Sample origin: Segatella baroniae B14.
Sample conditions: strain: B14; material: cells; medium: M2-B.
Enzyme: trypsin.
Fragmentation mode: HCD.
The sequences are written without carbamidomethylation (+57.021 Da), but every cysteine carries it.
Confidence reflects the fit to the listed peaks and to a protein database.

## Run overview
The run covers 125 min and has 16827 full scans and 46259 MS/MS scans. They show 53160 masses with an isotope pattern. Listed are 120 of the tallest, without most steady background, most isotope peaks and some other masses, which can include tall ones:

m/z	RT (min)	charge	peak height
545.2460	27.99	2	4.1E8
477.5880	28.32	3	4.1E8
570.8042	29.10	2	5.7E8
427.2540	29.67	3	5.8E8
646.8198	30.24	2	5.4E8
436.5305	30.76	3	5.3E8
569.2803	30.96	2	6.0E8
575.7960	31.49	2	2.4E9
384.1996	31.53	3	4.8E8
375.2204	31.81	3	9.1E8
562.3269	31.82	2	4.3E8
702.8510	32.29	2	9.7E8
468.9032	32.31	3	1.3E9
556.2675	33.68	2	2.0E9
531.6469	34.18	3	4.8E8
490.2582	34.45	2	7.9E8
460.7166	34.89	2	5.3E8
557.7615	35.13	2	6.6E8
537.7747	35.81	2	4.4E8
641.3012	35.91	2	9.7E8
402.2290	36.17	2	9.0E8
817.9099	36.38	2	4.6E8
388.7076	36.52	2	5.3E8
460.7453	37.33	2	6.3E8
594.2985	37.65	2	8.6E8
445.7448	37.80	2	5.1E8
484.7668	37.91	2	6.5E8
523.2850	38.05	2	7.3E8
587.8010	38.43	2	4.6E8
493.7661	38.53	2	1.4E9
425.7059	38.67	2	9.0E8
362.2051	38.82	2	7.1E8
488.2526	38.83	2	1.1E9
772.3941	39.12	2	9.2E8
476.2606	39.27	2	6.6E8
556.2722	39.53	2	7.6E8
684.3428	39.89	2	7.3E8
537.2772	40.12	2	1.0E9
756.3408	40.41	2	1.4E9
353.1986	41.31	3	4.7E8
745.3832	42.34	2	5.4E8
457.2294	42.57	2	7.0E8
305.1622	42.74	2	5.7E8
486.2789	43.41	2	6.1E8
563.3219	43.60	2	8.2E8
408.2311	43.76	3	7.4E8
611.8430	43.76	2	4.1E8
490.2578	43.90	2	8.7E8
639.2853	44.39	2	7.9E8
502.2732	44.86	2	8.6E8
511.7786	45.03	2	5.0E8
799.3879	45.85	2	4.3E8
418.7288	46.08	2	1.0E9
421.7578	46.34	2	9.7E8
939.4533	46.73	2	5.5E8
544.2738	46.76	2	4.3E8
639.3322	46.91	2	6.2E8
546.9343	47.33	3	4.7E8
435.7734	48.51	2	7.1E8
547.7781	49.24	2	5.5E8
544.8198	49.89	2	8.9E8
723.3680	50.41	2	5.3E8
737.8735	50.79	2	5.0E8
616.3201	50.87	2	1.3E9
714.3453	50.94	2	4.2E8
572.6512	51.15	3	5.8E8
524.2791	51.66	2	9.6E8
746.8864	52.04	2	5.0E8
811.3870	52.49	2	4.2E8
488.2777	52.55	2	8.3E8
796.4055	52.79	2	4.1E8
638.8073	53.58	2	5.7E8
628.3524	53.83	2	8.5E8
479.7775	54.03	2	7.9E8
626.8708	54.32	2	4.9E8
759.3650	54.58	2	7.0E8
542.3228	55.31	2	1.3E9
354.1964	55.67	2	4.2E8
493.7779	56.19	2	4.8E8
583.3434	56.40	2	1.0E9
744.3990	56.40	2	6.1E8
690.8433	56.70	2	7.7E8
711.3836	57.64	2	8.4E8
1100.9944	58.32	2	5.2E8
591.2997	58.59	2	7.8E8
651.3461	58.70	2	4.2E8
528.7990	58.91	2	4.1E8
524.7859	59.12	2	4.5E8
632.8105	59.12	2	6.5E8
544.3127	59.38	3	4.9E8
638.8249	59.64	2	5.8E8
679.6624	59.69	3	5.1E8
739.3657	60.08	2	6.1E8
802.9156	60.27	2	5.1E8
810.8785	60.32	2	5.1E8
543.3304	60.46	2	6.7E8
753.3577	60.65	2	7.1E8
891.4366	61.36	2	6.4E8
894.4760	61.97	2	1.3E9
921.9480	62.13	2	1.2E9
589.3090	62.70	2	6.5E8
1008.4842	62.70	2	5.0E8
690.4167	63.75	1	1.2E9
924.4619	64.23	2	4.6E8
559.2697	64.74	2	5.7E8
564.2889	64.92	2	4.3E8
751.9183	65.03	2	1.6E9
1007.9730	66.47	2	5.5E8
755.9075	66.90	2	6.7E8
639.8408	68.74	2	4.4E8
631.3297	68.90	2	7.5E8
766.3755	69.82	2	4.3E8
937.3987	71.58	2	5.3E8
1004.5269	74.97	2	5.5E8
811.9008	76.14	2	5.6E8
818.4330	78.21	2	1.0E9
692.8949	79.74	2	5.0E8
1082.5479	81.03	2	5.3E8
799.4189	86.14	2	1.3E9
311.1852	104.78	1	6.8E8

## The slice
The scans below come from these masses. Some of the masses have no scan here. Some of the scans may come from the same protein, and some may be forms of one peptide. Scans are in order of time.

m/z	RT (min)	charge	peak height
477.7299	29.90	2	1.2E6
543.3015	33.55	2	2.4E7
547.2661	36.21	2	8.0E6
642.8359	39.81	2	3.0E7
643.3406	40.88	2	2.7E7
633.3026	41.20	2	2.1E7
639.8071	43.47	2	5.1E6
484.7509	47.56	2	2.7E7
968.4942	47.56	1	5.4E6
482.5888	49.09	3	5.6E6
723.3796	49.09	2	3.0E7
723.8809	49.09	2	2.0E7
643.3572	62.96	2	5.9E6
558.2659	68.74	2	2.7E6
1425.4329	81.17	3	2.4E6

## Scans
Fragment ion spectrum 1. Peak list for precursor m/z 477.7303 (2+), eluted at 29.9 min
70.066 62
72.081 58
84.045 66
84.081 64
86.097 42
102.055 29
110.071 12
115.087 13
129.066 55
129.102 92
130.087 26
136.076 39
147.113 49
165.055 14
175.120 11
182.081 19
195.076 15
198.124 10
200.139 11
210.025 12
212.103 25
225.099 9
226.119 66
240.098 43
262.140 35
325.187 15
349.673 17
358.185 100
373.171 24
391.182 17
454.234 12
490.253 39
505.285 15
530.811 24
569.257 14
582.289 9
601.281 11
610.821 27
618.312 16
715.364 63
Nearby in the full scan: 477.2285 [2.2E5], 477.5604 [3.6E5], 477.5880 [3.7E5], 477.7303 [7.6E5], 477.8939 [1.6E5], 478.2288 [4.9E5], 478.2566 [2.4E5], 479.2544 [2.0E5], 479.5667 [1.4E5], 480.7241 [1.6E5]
Rank 1: (pyro)-QQPQVEDK
Reliability: firm
Protein: Putative lipoprotein (PBR_1047, D8DSW6, Segatella baroniae)
Matched peaks: {"70.066": "immonium P", "72.081": "immonium V", "84.045": "a1", "84.081": "immonium K-NH3", "102.055": "immonium E", "129.102": "y1-H2O", "130.087": "y1-NH3", "147.113": "y1", "198.124": "QP-CO internal", "212.103": "a2", "226.119": "QP internal", "240.098": "b2", "262.140": "y2", "325.187": "PQV internal", "349.673": "y6-NH3++", "358.185": "y6++", "373.171": "y3-H2O", "391.182": "y3", "490.253": "y4", "569.257": "PQVED internal", "601.281": "y5-NH3", "618.312": "y5", "715.364": "y6"}

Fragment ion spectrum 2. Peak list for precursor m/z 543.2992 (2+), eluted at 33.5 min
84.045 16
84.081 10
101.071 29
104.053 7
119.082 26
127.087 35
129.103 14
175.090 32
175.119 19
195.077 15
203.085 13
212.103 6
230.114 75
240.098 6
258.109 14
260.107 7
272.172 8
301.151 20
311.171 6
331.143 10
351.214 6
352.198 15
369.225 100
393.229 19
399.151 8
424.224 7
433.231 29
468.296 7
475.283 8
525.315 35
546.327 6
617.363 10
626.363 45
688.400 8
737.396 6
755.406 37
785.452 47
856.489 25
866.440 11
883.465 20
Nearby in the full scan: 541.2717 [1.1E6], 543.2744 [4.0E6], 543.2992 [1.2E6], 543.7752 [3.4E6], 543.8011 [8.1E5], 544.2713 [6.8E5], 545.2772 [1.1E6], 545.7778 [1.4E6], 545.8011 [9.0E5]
Rank 1: TQAPAAASQLK
Reliability: firm
Protein: Putative lipoprotein (PBR_1047, D8DSW6, Segatella baroniae)
Matched peaks: {"84.045": "immonium Q-NH3", "84.081": "immonium K-NH3", "101.071": "immonium Q", "129.103": "y1-H2O", "212.103": "b2-H2O", "230.114": "b2", "301.151": "b3", "311.171": "APAA internal", "393.229": "y8++", "475.283": "y4", "546.327": "y5", "617.363": "y6", "688.400": "y7", "785.452": "y8", "856.489": "y9"}
Another precursor seems to contribute: AMQETGVPPR (2+, m/z 543.27): y1 175.119, b2 203.085, y2 272.172, b3 331.143, y3 369.225, y4 468.296, y5 525.315, y6 626.363, y7 755.406, y8 883.465

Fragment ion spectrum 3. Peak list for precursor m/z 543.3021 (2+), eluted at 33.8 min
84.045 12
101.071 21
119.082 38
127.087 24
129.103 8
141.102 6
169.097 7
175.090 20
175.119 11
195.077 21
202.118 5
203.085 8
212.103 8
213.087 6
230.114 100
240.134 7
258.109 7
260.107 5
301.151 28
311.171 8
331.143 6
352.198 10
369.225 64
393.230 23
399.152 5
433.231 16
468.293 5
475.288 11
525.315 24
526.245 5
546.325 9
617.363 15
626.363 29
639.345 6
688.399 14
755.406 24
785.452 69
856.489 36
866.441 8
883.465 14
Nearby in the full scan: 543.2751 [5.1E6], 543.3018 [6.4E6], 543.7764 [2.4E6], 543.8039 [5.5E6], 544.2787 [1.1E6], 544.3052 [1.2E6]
The same precursor as scan 2 and at about the same time. Shared peaks include scan 2's b3, y4, y5, y6, y7, y8, y8++ and y9.
Rank 1: TQAPAAASQLK
Reliability: firm
Protein: Putative lipoprotein (PBR_1047, D8DSW6, Segatella baroniae)
Matched peaks: {"84.045": "immonium Q-NH3", "101.071": "immonium Q", "129.103": "y1-H2O", "141.102": "AP-CO internal", "169.097": "AP internal", "202.118": "a2", "212.103": "b2-H2O", "213.087": "b2-NH3", "230.114": "b2", "240.134": "APA internal", "301.151": "b3", "311.171": "APAA internal", "393.230": "y8++", "475.288": "y4", "546.325": "y5", "617.363": "y6", "688.399": "y7", "785.452": "y8", "856.489": "y9"}
Another precursor seems to contribute: AMQETGVPPR (2+, m/z 543.27): y1 175.119, b2 203.085, b3 331.143, y3 369.225, y4 468.293, y5 525.315, y6 626.363, y7 755.406, y8 883.465

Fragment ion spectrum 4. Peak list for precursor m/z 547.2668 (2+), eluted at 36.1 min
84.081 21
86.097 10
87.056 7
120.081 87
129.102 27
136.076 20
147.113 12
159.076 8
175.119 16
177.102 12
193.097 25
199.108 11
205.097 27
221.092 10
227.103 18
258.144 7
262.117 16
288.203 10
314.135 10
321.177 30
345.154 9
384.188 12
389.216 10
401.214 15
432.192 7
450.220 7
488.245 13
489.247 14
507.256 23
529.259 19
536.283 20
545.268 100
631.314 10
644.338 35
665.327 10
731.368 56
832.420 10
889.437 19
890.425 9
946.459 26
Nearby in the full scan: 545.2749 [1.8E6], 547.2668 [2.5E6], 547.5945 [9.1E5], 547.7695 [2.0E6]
Rank 1: FGGTSVGSPER
Reliability: firm
Protein: Aspartokinase (lysC, D8DY90, Segatella baroniae)
Matched peaks: {"120.081": "immonium F", "159.076": "GT internal", "175.119": "y1", "177.102": "a2", "199.108": "PE-CO internal", "205.097": "b2", "227.103": "PE internal", "262.117": "b3", "314.135": "SPE internal", "345.154": "b4-H2O", "384.188": "y3-NH3", "401.214": "y3", "432.192": "b5-H2O", "488.245": "y4", "545.268": "y5", "644.338": "y6", "731.368": "y7", "832.420": "y8", "889.437": "y9", "946.459": "y10"}

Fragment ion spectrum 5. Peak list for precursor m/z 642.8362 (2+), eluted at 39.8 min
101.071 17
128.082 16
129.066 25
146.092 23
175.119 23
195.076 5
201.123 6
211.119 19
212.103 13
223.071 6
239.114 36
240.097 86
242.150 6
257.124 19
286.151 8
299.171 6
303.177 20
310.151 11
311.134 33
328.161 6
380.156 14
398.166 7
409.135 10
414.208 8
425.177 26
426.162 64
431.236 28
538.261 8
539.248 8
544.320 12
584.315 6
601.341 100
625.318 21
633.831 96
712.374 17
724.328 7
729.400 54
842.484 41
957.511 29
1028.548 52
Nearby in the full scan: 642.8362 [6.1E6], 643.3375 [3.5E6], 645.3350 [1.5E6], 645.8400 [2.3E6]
Rank 1: QQADLQGLQQR
Reliability: firm
Protein: Putative lipoprotein (PBR_1047, D8DSW6, Segatella baroniae)
Matched peaks: {"101.071": "a1", "175.119": "y1", "239.114": "b2-H2O", "240.097": "b2-NH3", "242.150": "LQ internal", "257.124": "b2", "286.151": "y2-NH3", "299.171": "LQG internal", "303.177": "y2", "310.151": "b3-H2O", "311.134": "b3-NH3", "328.161": "b3", "414.208": "y3-NH3", "425.177": "b4-H2O", "426.162": "b4-NH3", "431.236": "y3", "538.261": "b5-H2O", "539.248": "b5-NH3", "544.320": "y4", "584.315": "y5-NH3", "601.341": "y5", "633.831": "precursor-H2O++", "712.374": "y6-NH3", "724.328": "b7-NH3", "729.400": "y6", "842.484": "y7", "957.511": "y8", "1028.548": "y9"}

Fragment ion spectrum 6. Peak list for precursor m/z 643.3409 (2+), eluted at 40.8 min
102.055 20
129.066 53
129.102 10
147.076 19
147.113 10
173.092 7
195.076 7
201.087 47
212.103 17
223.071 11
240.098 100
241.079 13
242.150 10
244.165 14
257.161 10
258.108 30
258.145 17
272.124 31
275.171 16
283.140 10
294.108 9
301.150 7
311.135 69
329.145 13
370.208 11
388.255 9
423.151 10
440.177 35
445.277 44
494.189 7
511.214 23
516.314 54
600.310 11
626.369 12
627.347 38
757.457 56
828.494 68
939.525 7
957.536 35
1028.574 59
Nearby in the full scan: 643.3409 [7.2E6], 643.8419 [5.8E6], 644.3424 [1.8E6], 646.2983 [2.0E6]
Rank 1: EQAEAIQAGLQK
Reliability: firm
Protein: Putative lipoprotein (PBR_1047, D8DSW6, Segatella baroniae)
Matched peaks: {"102.055": "a1", "129.066": "AG internal", "129.102": "y1-H2O", "147.113": "y1", "173.092": "AE-CO internal", "201.087": "AE internal", "240.098": "b2-H2O", "241.079": "b2-NH3", "242.150": "IQ internal", "257.161": "y2-H2O", "258.108": "b2", "258.145": "y2-NH3", "272.124": "AEA internal", "275.171": "y2", "301.150": "a3", "311.135": "b3-H2O", "329.145": "b3", "370.208": "IQAG internal", "388.255": "y3", "440.177": "b4-H2O", "445.277": "y4", "511.214": "b5-H2O", "516.314": "y5", "627.347": "y6-NH3", "757.457": "y7", "828.494": "y8", "939.525": "y9-H2O", "957.536": "y9", "1028.574": "y10"}

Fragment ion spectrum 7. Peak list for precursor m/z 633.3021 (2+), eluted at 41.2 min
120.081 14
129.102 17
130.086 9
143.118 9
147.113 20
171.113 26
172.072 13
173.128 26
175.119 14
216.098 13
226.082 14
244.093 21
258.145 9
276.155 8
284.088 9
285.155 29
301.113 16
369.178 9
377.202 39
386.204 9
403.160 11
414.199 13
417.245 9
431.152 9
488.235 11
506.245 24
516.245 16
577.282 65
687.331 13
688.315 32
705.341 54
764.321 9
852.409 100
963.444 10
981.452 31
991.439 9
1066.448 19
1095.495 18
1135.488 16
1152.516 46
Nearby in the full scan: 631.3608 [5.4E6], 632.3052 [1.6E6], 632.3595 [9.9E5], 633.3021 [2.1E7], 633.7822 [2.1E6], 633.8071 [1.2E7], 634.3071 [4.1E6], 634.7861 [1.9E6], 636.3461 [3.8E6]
Rank 1: LGNEFQAETEK
Reliability: firm
Protein: Putative lipoprotein (PBR_1047, D8DSW6, Segatella baroniae)
Matched peaks: {"120.081": "immonium F", "129.102": "y1-H2O", "130.086": "y1-NH3", "143.118": "a2", "147.113": "y1", "171.113": "b2", "172.072": "GN internal", "216.098": "NE-CO internal", "226.082": "NE-H2O internal", "244.093": "NE internal", "258.145": "y2-H2O", "276.155": "y2", "285.155": "b3", "301.113": "GNE internal", "377.202": "y3", "386.204": "a4", "414.199": "b4", "488.235": "y4-H2O", "506.245": "y4", "577.282": "y5", "687.331": "y6-H2O", "688.315": "y6-NH3", "705.341": "y6", "852.409": "y7", "963.444": "y8-H2O", "981.452": "y8", "1095.495": "y9", "1135.488": "y10-NH3", "1152.516": "y10"}

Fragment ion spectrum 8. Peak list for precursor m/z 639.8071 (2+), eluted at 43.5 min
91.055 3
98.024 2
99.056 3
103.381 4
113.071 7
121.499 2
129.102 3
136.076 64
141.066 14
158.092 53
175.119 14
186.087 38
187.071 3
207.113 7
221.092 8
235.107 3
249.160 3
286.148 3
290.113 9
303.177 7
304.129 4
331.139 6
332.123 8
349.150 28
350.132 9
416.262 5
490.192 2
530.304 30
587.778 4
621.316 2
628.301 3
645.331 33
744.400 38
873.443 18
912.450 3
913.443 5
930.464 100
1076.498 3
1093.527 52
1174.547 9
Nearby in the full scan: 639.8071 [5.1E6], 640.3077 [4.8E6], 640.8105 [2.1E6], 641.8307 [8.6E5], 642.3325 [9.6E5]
Rank 1: NAYGEVDNLQR
Reliability: firm
Protein: Aspartokinase (lysC, D8DY90, Segatella baroniae)
Matched peaks: {"136.076": "immonium Y", "158.092": "a2", "175.119": "y1", "186.087": "b2", "187.071": "GE internal", "207.113": "AY-CO internal", "221.092": "YG internal", "235.107": "AY internal", "286.148": "y2-NH3", "303.177": "y2", "331.139": "b3-H2O", "332.123": "b3-NH3", "349.150": "b3", "350.132": "YGE internal", "416.262": "y3", "530.304": "y4", "628.301": "y5-NH3", "645.331": "y5", "744.400": "y6", "873.443": "y7", "912.450": "y8-H2O", "913.443": "y8-NH3", "930.464": "y8", "1076.498": "y9-NH3", "1093.527": "y9"}

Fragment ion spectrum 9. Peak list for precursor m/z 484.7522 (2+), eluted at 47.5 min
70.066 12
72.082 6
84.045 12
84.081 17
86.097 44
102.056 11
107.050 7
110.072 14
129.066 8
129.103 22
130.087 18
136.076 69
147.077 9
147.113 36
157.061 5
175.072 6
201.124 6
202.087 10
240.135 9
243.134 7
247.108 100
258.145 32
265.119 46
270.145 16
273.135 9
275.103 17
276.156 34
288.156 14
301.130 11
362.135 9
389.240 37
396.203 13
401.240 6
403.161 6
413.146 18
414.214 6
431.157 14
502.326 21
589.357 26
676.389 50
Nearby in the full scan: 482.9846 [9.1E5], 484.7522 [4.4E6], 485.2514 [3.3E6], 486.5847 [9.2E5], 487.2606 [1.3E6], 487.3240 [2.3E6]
Rank 1: EYSSLLEK
Reliability: firm
Protein: Putative lipoprotein (PBR_1047, D8DSW6, Segatella baroniae)
Matched peaks: {"84.045": "immonium E-H2O", "84.081": "immonium K-NH3", "86.097": "immonium L/I", "102.056": "a1", "129.103": "y1-H2O", "130.087": "y1-NH3", "136.076": "immonium Y", "147.077": "SS-CO internal", "147.113": "y1", "157.061": "SS-H2O internal", "175.072": "SS internal", "201.124": "SL internal", "243.134": "LE internal", "258.145": "y2-H2O", "265.119": "a2", "270.145": "SSL-H2O internal", "275.103": "b2-H2O", "276.156": "y2", "288.156": "SSL internal", "362.135": "b3-H2O", "389.240": "y3", "401.240": "SSLL internal", "502.326": "y4", "589.357": "y5", "676.389": "y6"}

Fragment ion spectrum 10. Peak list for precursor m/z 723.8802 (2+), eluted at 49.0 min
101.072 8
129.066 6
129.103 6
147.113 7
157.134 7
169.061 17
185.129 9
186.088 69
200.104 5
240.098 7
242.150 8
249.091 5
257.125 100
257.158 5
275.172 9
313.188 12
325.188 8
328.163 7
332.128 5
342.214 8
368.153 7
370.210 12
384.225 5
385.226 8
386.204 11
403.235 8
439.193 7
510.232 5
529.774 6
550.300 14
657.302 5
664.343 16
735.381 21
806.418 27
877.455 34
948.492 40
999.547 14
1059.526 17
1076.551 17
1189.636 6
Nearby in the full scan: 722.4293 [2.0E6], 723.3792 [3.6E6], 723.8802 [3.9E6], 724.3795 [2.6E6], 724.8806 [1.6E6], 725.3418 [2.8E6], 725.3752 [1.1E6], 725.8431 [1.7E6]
Rank 1: GQALQAAAANFQQK at M+1
Reliability: firm
Protein: Putative lipoprotein (PBR_1047, D8DSW6, Segatella baroniae)
Matched peaks: {"101.072": "immonium Q", "129.103": "y1-H2O", "147.113": "y1", "157.134": "AL-CO internal", "169.061": "b2-NH3", "185.129": "AL internal", "186.088": "b2", "200.104": "QA internal", "240.098": "b3-NH3", "242.150": "LQ internal", "257.125": "b3", "275.172": "y2", "313.188": "QAL internal", "328.163": "AAAN internal", "342.214": "a4", "370.210": "b4", "384.225": "ALQA internal", "386.204": "y3-NH3", "403.235": "y3", "550.300": "y4", "664.343": "y5", "735.381": "y6", "806.418": "y7", "877.455": "y8", "948.492": "y9", "1059.526": "y10-NH3", "1076.551": "y10", "1189.636": "y11"}

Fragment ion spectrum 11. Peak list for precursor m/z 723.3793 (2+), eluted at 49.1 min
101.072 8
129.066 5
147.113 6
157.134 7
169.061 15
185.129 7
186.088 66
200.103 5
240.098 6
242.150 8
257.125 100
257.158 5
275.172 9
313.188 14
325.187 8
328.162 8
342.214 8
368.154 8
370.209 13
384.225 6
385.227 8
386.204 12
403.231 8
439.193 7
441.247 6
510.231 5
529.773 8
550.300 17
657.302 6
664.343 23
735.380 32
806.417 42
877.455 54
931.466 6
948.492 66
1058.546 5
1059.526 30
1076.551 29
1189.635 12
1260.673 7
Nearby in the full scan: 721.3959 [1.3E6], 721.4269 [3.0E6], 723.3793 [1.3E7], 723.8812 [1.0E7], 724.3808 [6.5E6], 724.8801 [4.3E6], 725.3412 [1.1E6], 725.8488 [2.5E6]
Rank 1: GQALQAAAANFQQK
Reliability: firm
Protein: Putative lipoprotein (PBR_1047, D8DSW6, Segatella baroniae)
Matched peaks: {"101.072": "immonium Q", "147.113": "y1", "157.134": "AL-CO internal", "169.061": "b2-NH3", "185.129": "AL internal", "186.088": "b2", "200.103": "QA internal", "240.098": "b3-NH3", "242.150": "LQ internal", "257.125": "b3", "275.172": "y2", "313.188": "QAL internal", "328.162": "AAAN internal", "342.214": "a4", "370.209": "b4", "384.225": "ALQA internal", "386.204": "y3-NH3", "403.231": "y3", "441.247": "QALQ internal", "550.300": "y4", "664.343": "y5", "735.380": "y6", "806.417": "y7", "877.455": "y8", "931.466": "y9-NH3", "948.492": "y9", "1059.526": "y10-NH3", "1076.551": "y10", "1189.635": "y11", "1260.673": "y12"}

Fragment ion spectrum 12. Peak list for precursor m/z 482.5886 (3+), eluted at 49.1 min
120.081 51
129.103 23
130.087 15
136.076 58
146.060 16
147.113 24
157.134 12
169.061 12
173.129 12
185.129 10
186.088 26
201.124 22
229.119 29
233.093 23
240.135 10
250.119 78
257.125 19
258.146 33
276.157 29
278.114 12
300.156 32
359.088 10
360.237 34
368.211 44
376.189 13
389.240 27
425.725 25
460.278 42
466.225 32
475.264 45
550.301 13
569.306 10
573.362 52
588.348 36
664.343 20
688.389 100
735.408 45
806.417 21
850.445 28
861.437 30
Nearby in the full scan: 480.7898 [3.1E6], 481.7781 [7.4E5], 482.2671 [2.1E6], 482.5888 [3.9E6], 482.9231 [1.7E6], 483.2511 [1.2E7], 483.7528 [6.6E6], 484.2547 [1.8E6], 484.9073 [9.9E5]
Same neutral mass as scan 11, in a different charge state and at about the same time. Shared peaks include scan 11's b2, b3, y1, y4, y5 and y7.
Rank 1: GQALQAAAANFQQK
Reliability: firm
Protein: Putative lipoprotein (PBR_1047, D8DSW6, Segatella baroniae)
Matched peaks: {"120.081": "immonium F", "129.103": "y1-H2O", "130.087": "y1-NH3", "147.113": "y1", "169.061": "b2-NH3", "186.088": "b2", "257.125": "b3", "258.146": "y2-NH3", "550.301": "y4", "569.306": "b6", "664.343": "y5", "806.417": "y7"}
Another precursor seems to contribute: LDFLDKGR (2+, m/z 482.27): b2 229.119, y3 360.237, b3 376.189, y4 475.264, y5 588.348, y7 850.445

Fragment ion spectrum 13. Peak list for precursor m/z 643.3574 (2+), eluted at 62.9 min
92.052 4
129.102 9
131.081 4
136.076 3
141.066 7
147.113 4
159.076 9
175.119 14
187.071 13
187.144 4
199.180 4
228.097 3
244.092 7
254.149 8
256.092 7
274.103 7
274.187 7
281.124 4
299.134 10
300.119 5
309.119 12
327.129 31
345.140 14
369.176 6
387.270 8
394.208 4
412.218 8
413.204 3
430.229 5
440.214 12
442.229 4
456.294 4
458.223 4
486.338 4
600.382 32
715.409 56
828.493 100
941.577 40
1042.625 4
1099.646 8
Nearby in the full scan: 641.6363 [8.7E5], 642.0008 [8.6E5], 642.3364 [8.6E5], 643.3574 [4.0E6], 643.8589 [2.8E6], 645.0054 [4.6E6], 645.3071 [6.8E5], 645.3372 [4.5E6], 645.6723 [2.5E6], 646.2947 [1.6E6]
Rank 1: ADGTIIDNVIVR
Reliability: firm
Protein: Aspartokinase (lysC, D8DY90, Segatella baroniae)
Matched peaks: {"159.076": "a2", "175.119": "y1", "187.071": "b2", "244.092": "b3", "256.092": "DGT-H2O internal", "274.103": "DGT internal", "274.187": "y2", "327.129": "b4-H2O", "345.140": "b4", "387.270": "y3", "430.229": "a5", "440.214": "b5-H2O", "442.229": "IDNV internal", "458.223": "b5", "486.338": "y4", "600.382": "y5", "715.409": "y6", "828.493": "y7", "941.577": "y8", "1042.625": "y9", "1099.646": "y10"}

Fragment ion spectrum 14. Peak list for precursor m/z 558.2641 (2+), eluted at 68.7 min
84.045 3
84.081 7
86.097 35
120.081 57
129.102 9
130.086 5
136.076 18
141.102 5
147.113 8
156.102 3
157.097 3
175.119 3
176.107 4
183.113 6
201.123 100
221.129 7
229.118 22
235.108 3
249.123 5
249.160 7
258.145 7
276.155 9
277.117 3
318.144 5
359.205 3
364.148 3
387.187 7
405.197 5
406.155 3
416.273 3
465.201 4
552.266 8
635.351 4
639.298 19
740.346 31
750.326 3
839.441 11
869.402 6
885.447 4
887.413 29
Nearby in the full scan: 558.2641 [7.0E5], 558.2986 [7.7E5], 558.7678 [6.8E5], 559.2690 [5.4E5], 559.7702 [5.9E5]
Rank 1: DLFTSFEEK
Reliability: firm
Protein: Aspartokinase (lysC, D8DY90, Segatella baroniae)
Matched peaks: {"84.045": "immonium E-H2O", "84.081": "immonium K-NH3", "86.097": "immonium L/I", "120.081": "immonium F", "129.102": "y1-H2O", "130.086": "y1-NH3", "147.113": "y1", "201.123": "a2", "221.129": "FT-CO internal", "229.118": "b2", "235.108": "SF internal", "249.123": "FT internal", "258.145": "y2-H2O", "276.155": "y2", "277.117": "FE internal", "364.148": "SFE internal", "387.187": "y3-H2O", "405.197": "y3", "465.201": "TSFE internal", "552.266": "y4", "639.298": "y5", "740.346": "y6", "869.402": "y7-H2O", "887.413": "y7"}

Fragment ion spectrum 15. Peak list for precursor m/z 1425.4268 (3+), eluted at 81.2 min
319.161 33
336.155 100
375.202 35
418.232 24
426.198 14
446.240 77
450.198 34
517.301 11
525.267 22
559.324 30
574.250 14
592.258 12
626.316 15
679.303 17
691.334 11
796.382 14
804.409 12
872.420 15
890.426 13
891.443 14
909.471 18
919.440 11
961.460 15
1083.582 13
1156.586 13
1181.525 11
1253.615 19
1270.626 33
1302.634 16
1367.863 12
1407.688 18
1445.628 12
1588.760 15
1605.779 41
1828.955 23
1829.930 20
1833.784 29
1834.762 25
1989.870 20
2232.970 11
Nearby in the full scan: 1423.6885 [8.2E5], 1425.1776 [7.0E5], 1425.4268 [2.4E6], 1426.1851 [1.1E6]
Rank 1: no reliable match

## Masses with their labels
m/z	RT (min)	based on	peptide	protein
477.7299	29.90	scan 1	(pyro)-QQPQVEDK	Putative lipoprotein (D8DSW6)
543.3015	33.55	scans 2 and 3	TQAPAAASQLK	Putative lipoprotein (D8DSW6)
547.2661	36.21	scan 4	FGGTSVGSPER	lysC
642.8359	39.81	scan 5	QQADLQGLQQR	Putative lipoprotein (D8DSW6)
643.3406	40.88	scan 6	EQAEAIQAGLQK	Putative lipoprotein (D8DSW6)
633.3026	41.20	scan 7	LGNEFQAETEK	Putative lipoprotein (D8DSW6)
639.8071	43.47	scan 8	NAYGEVDNLQR	lysC
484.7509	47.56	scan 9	EYSSLLEK	Putative lipoprotein (D8DSW6)
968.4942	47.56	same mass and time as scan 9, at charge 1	EYSSLLEK	Putative lipoprotein (D8DSW6)
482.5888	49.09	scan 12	GQALQAAAANFQQK	Putative lipoprotein (D8DSW6)
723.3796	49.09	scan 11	GQALQAAAANFQQK	Putative lipoprotein (D8DSW6)
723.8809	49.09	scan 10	GQALQAAAANFQQK at M+1	Putative lipoprotein (D8DSW6)
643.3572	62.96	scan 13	ADGTIIDNVIVR	lysC
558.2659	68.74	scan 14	DLFTSFEEK	lysC
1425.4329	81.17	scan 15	unknown	-

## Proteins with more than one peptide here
- Scans 1, 2, 3, 5, 6, 7, 9, 10, 11 and 12: 7 peptides of Putative lipoprotein (PBR_1047, D8DSW6, Segatella baroniae). These scans cover residues 25-43, 61-68, 81-94 and 103-136 of its 196 residues.
- Scans 4, 8, 13 and 14: 4 peptides of Aspartokinase (lysC, D8DY90, Segatella baroniae). These scans cover residues 6-16, 105-113, 186-196 and 282-293 of its 439 residues.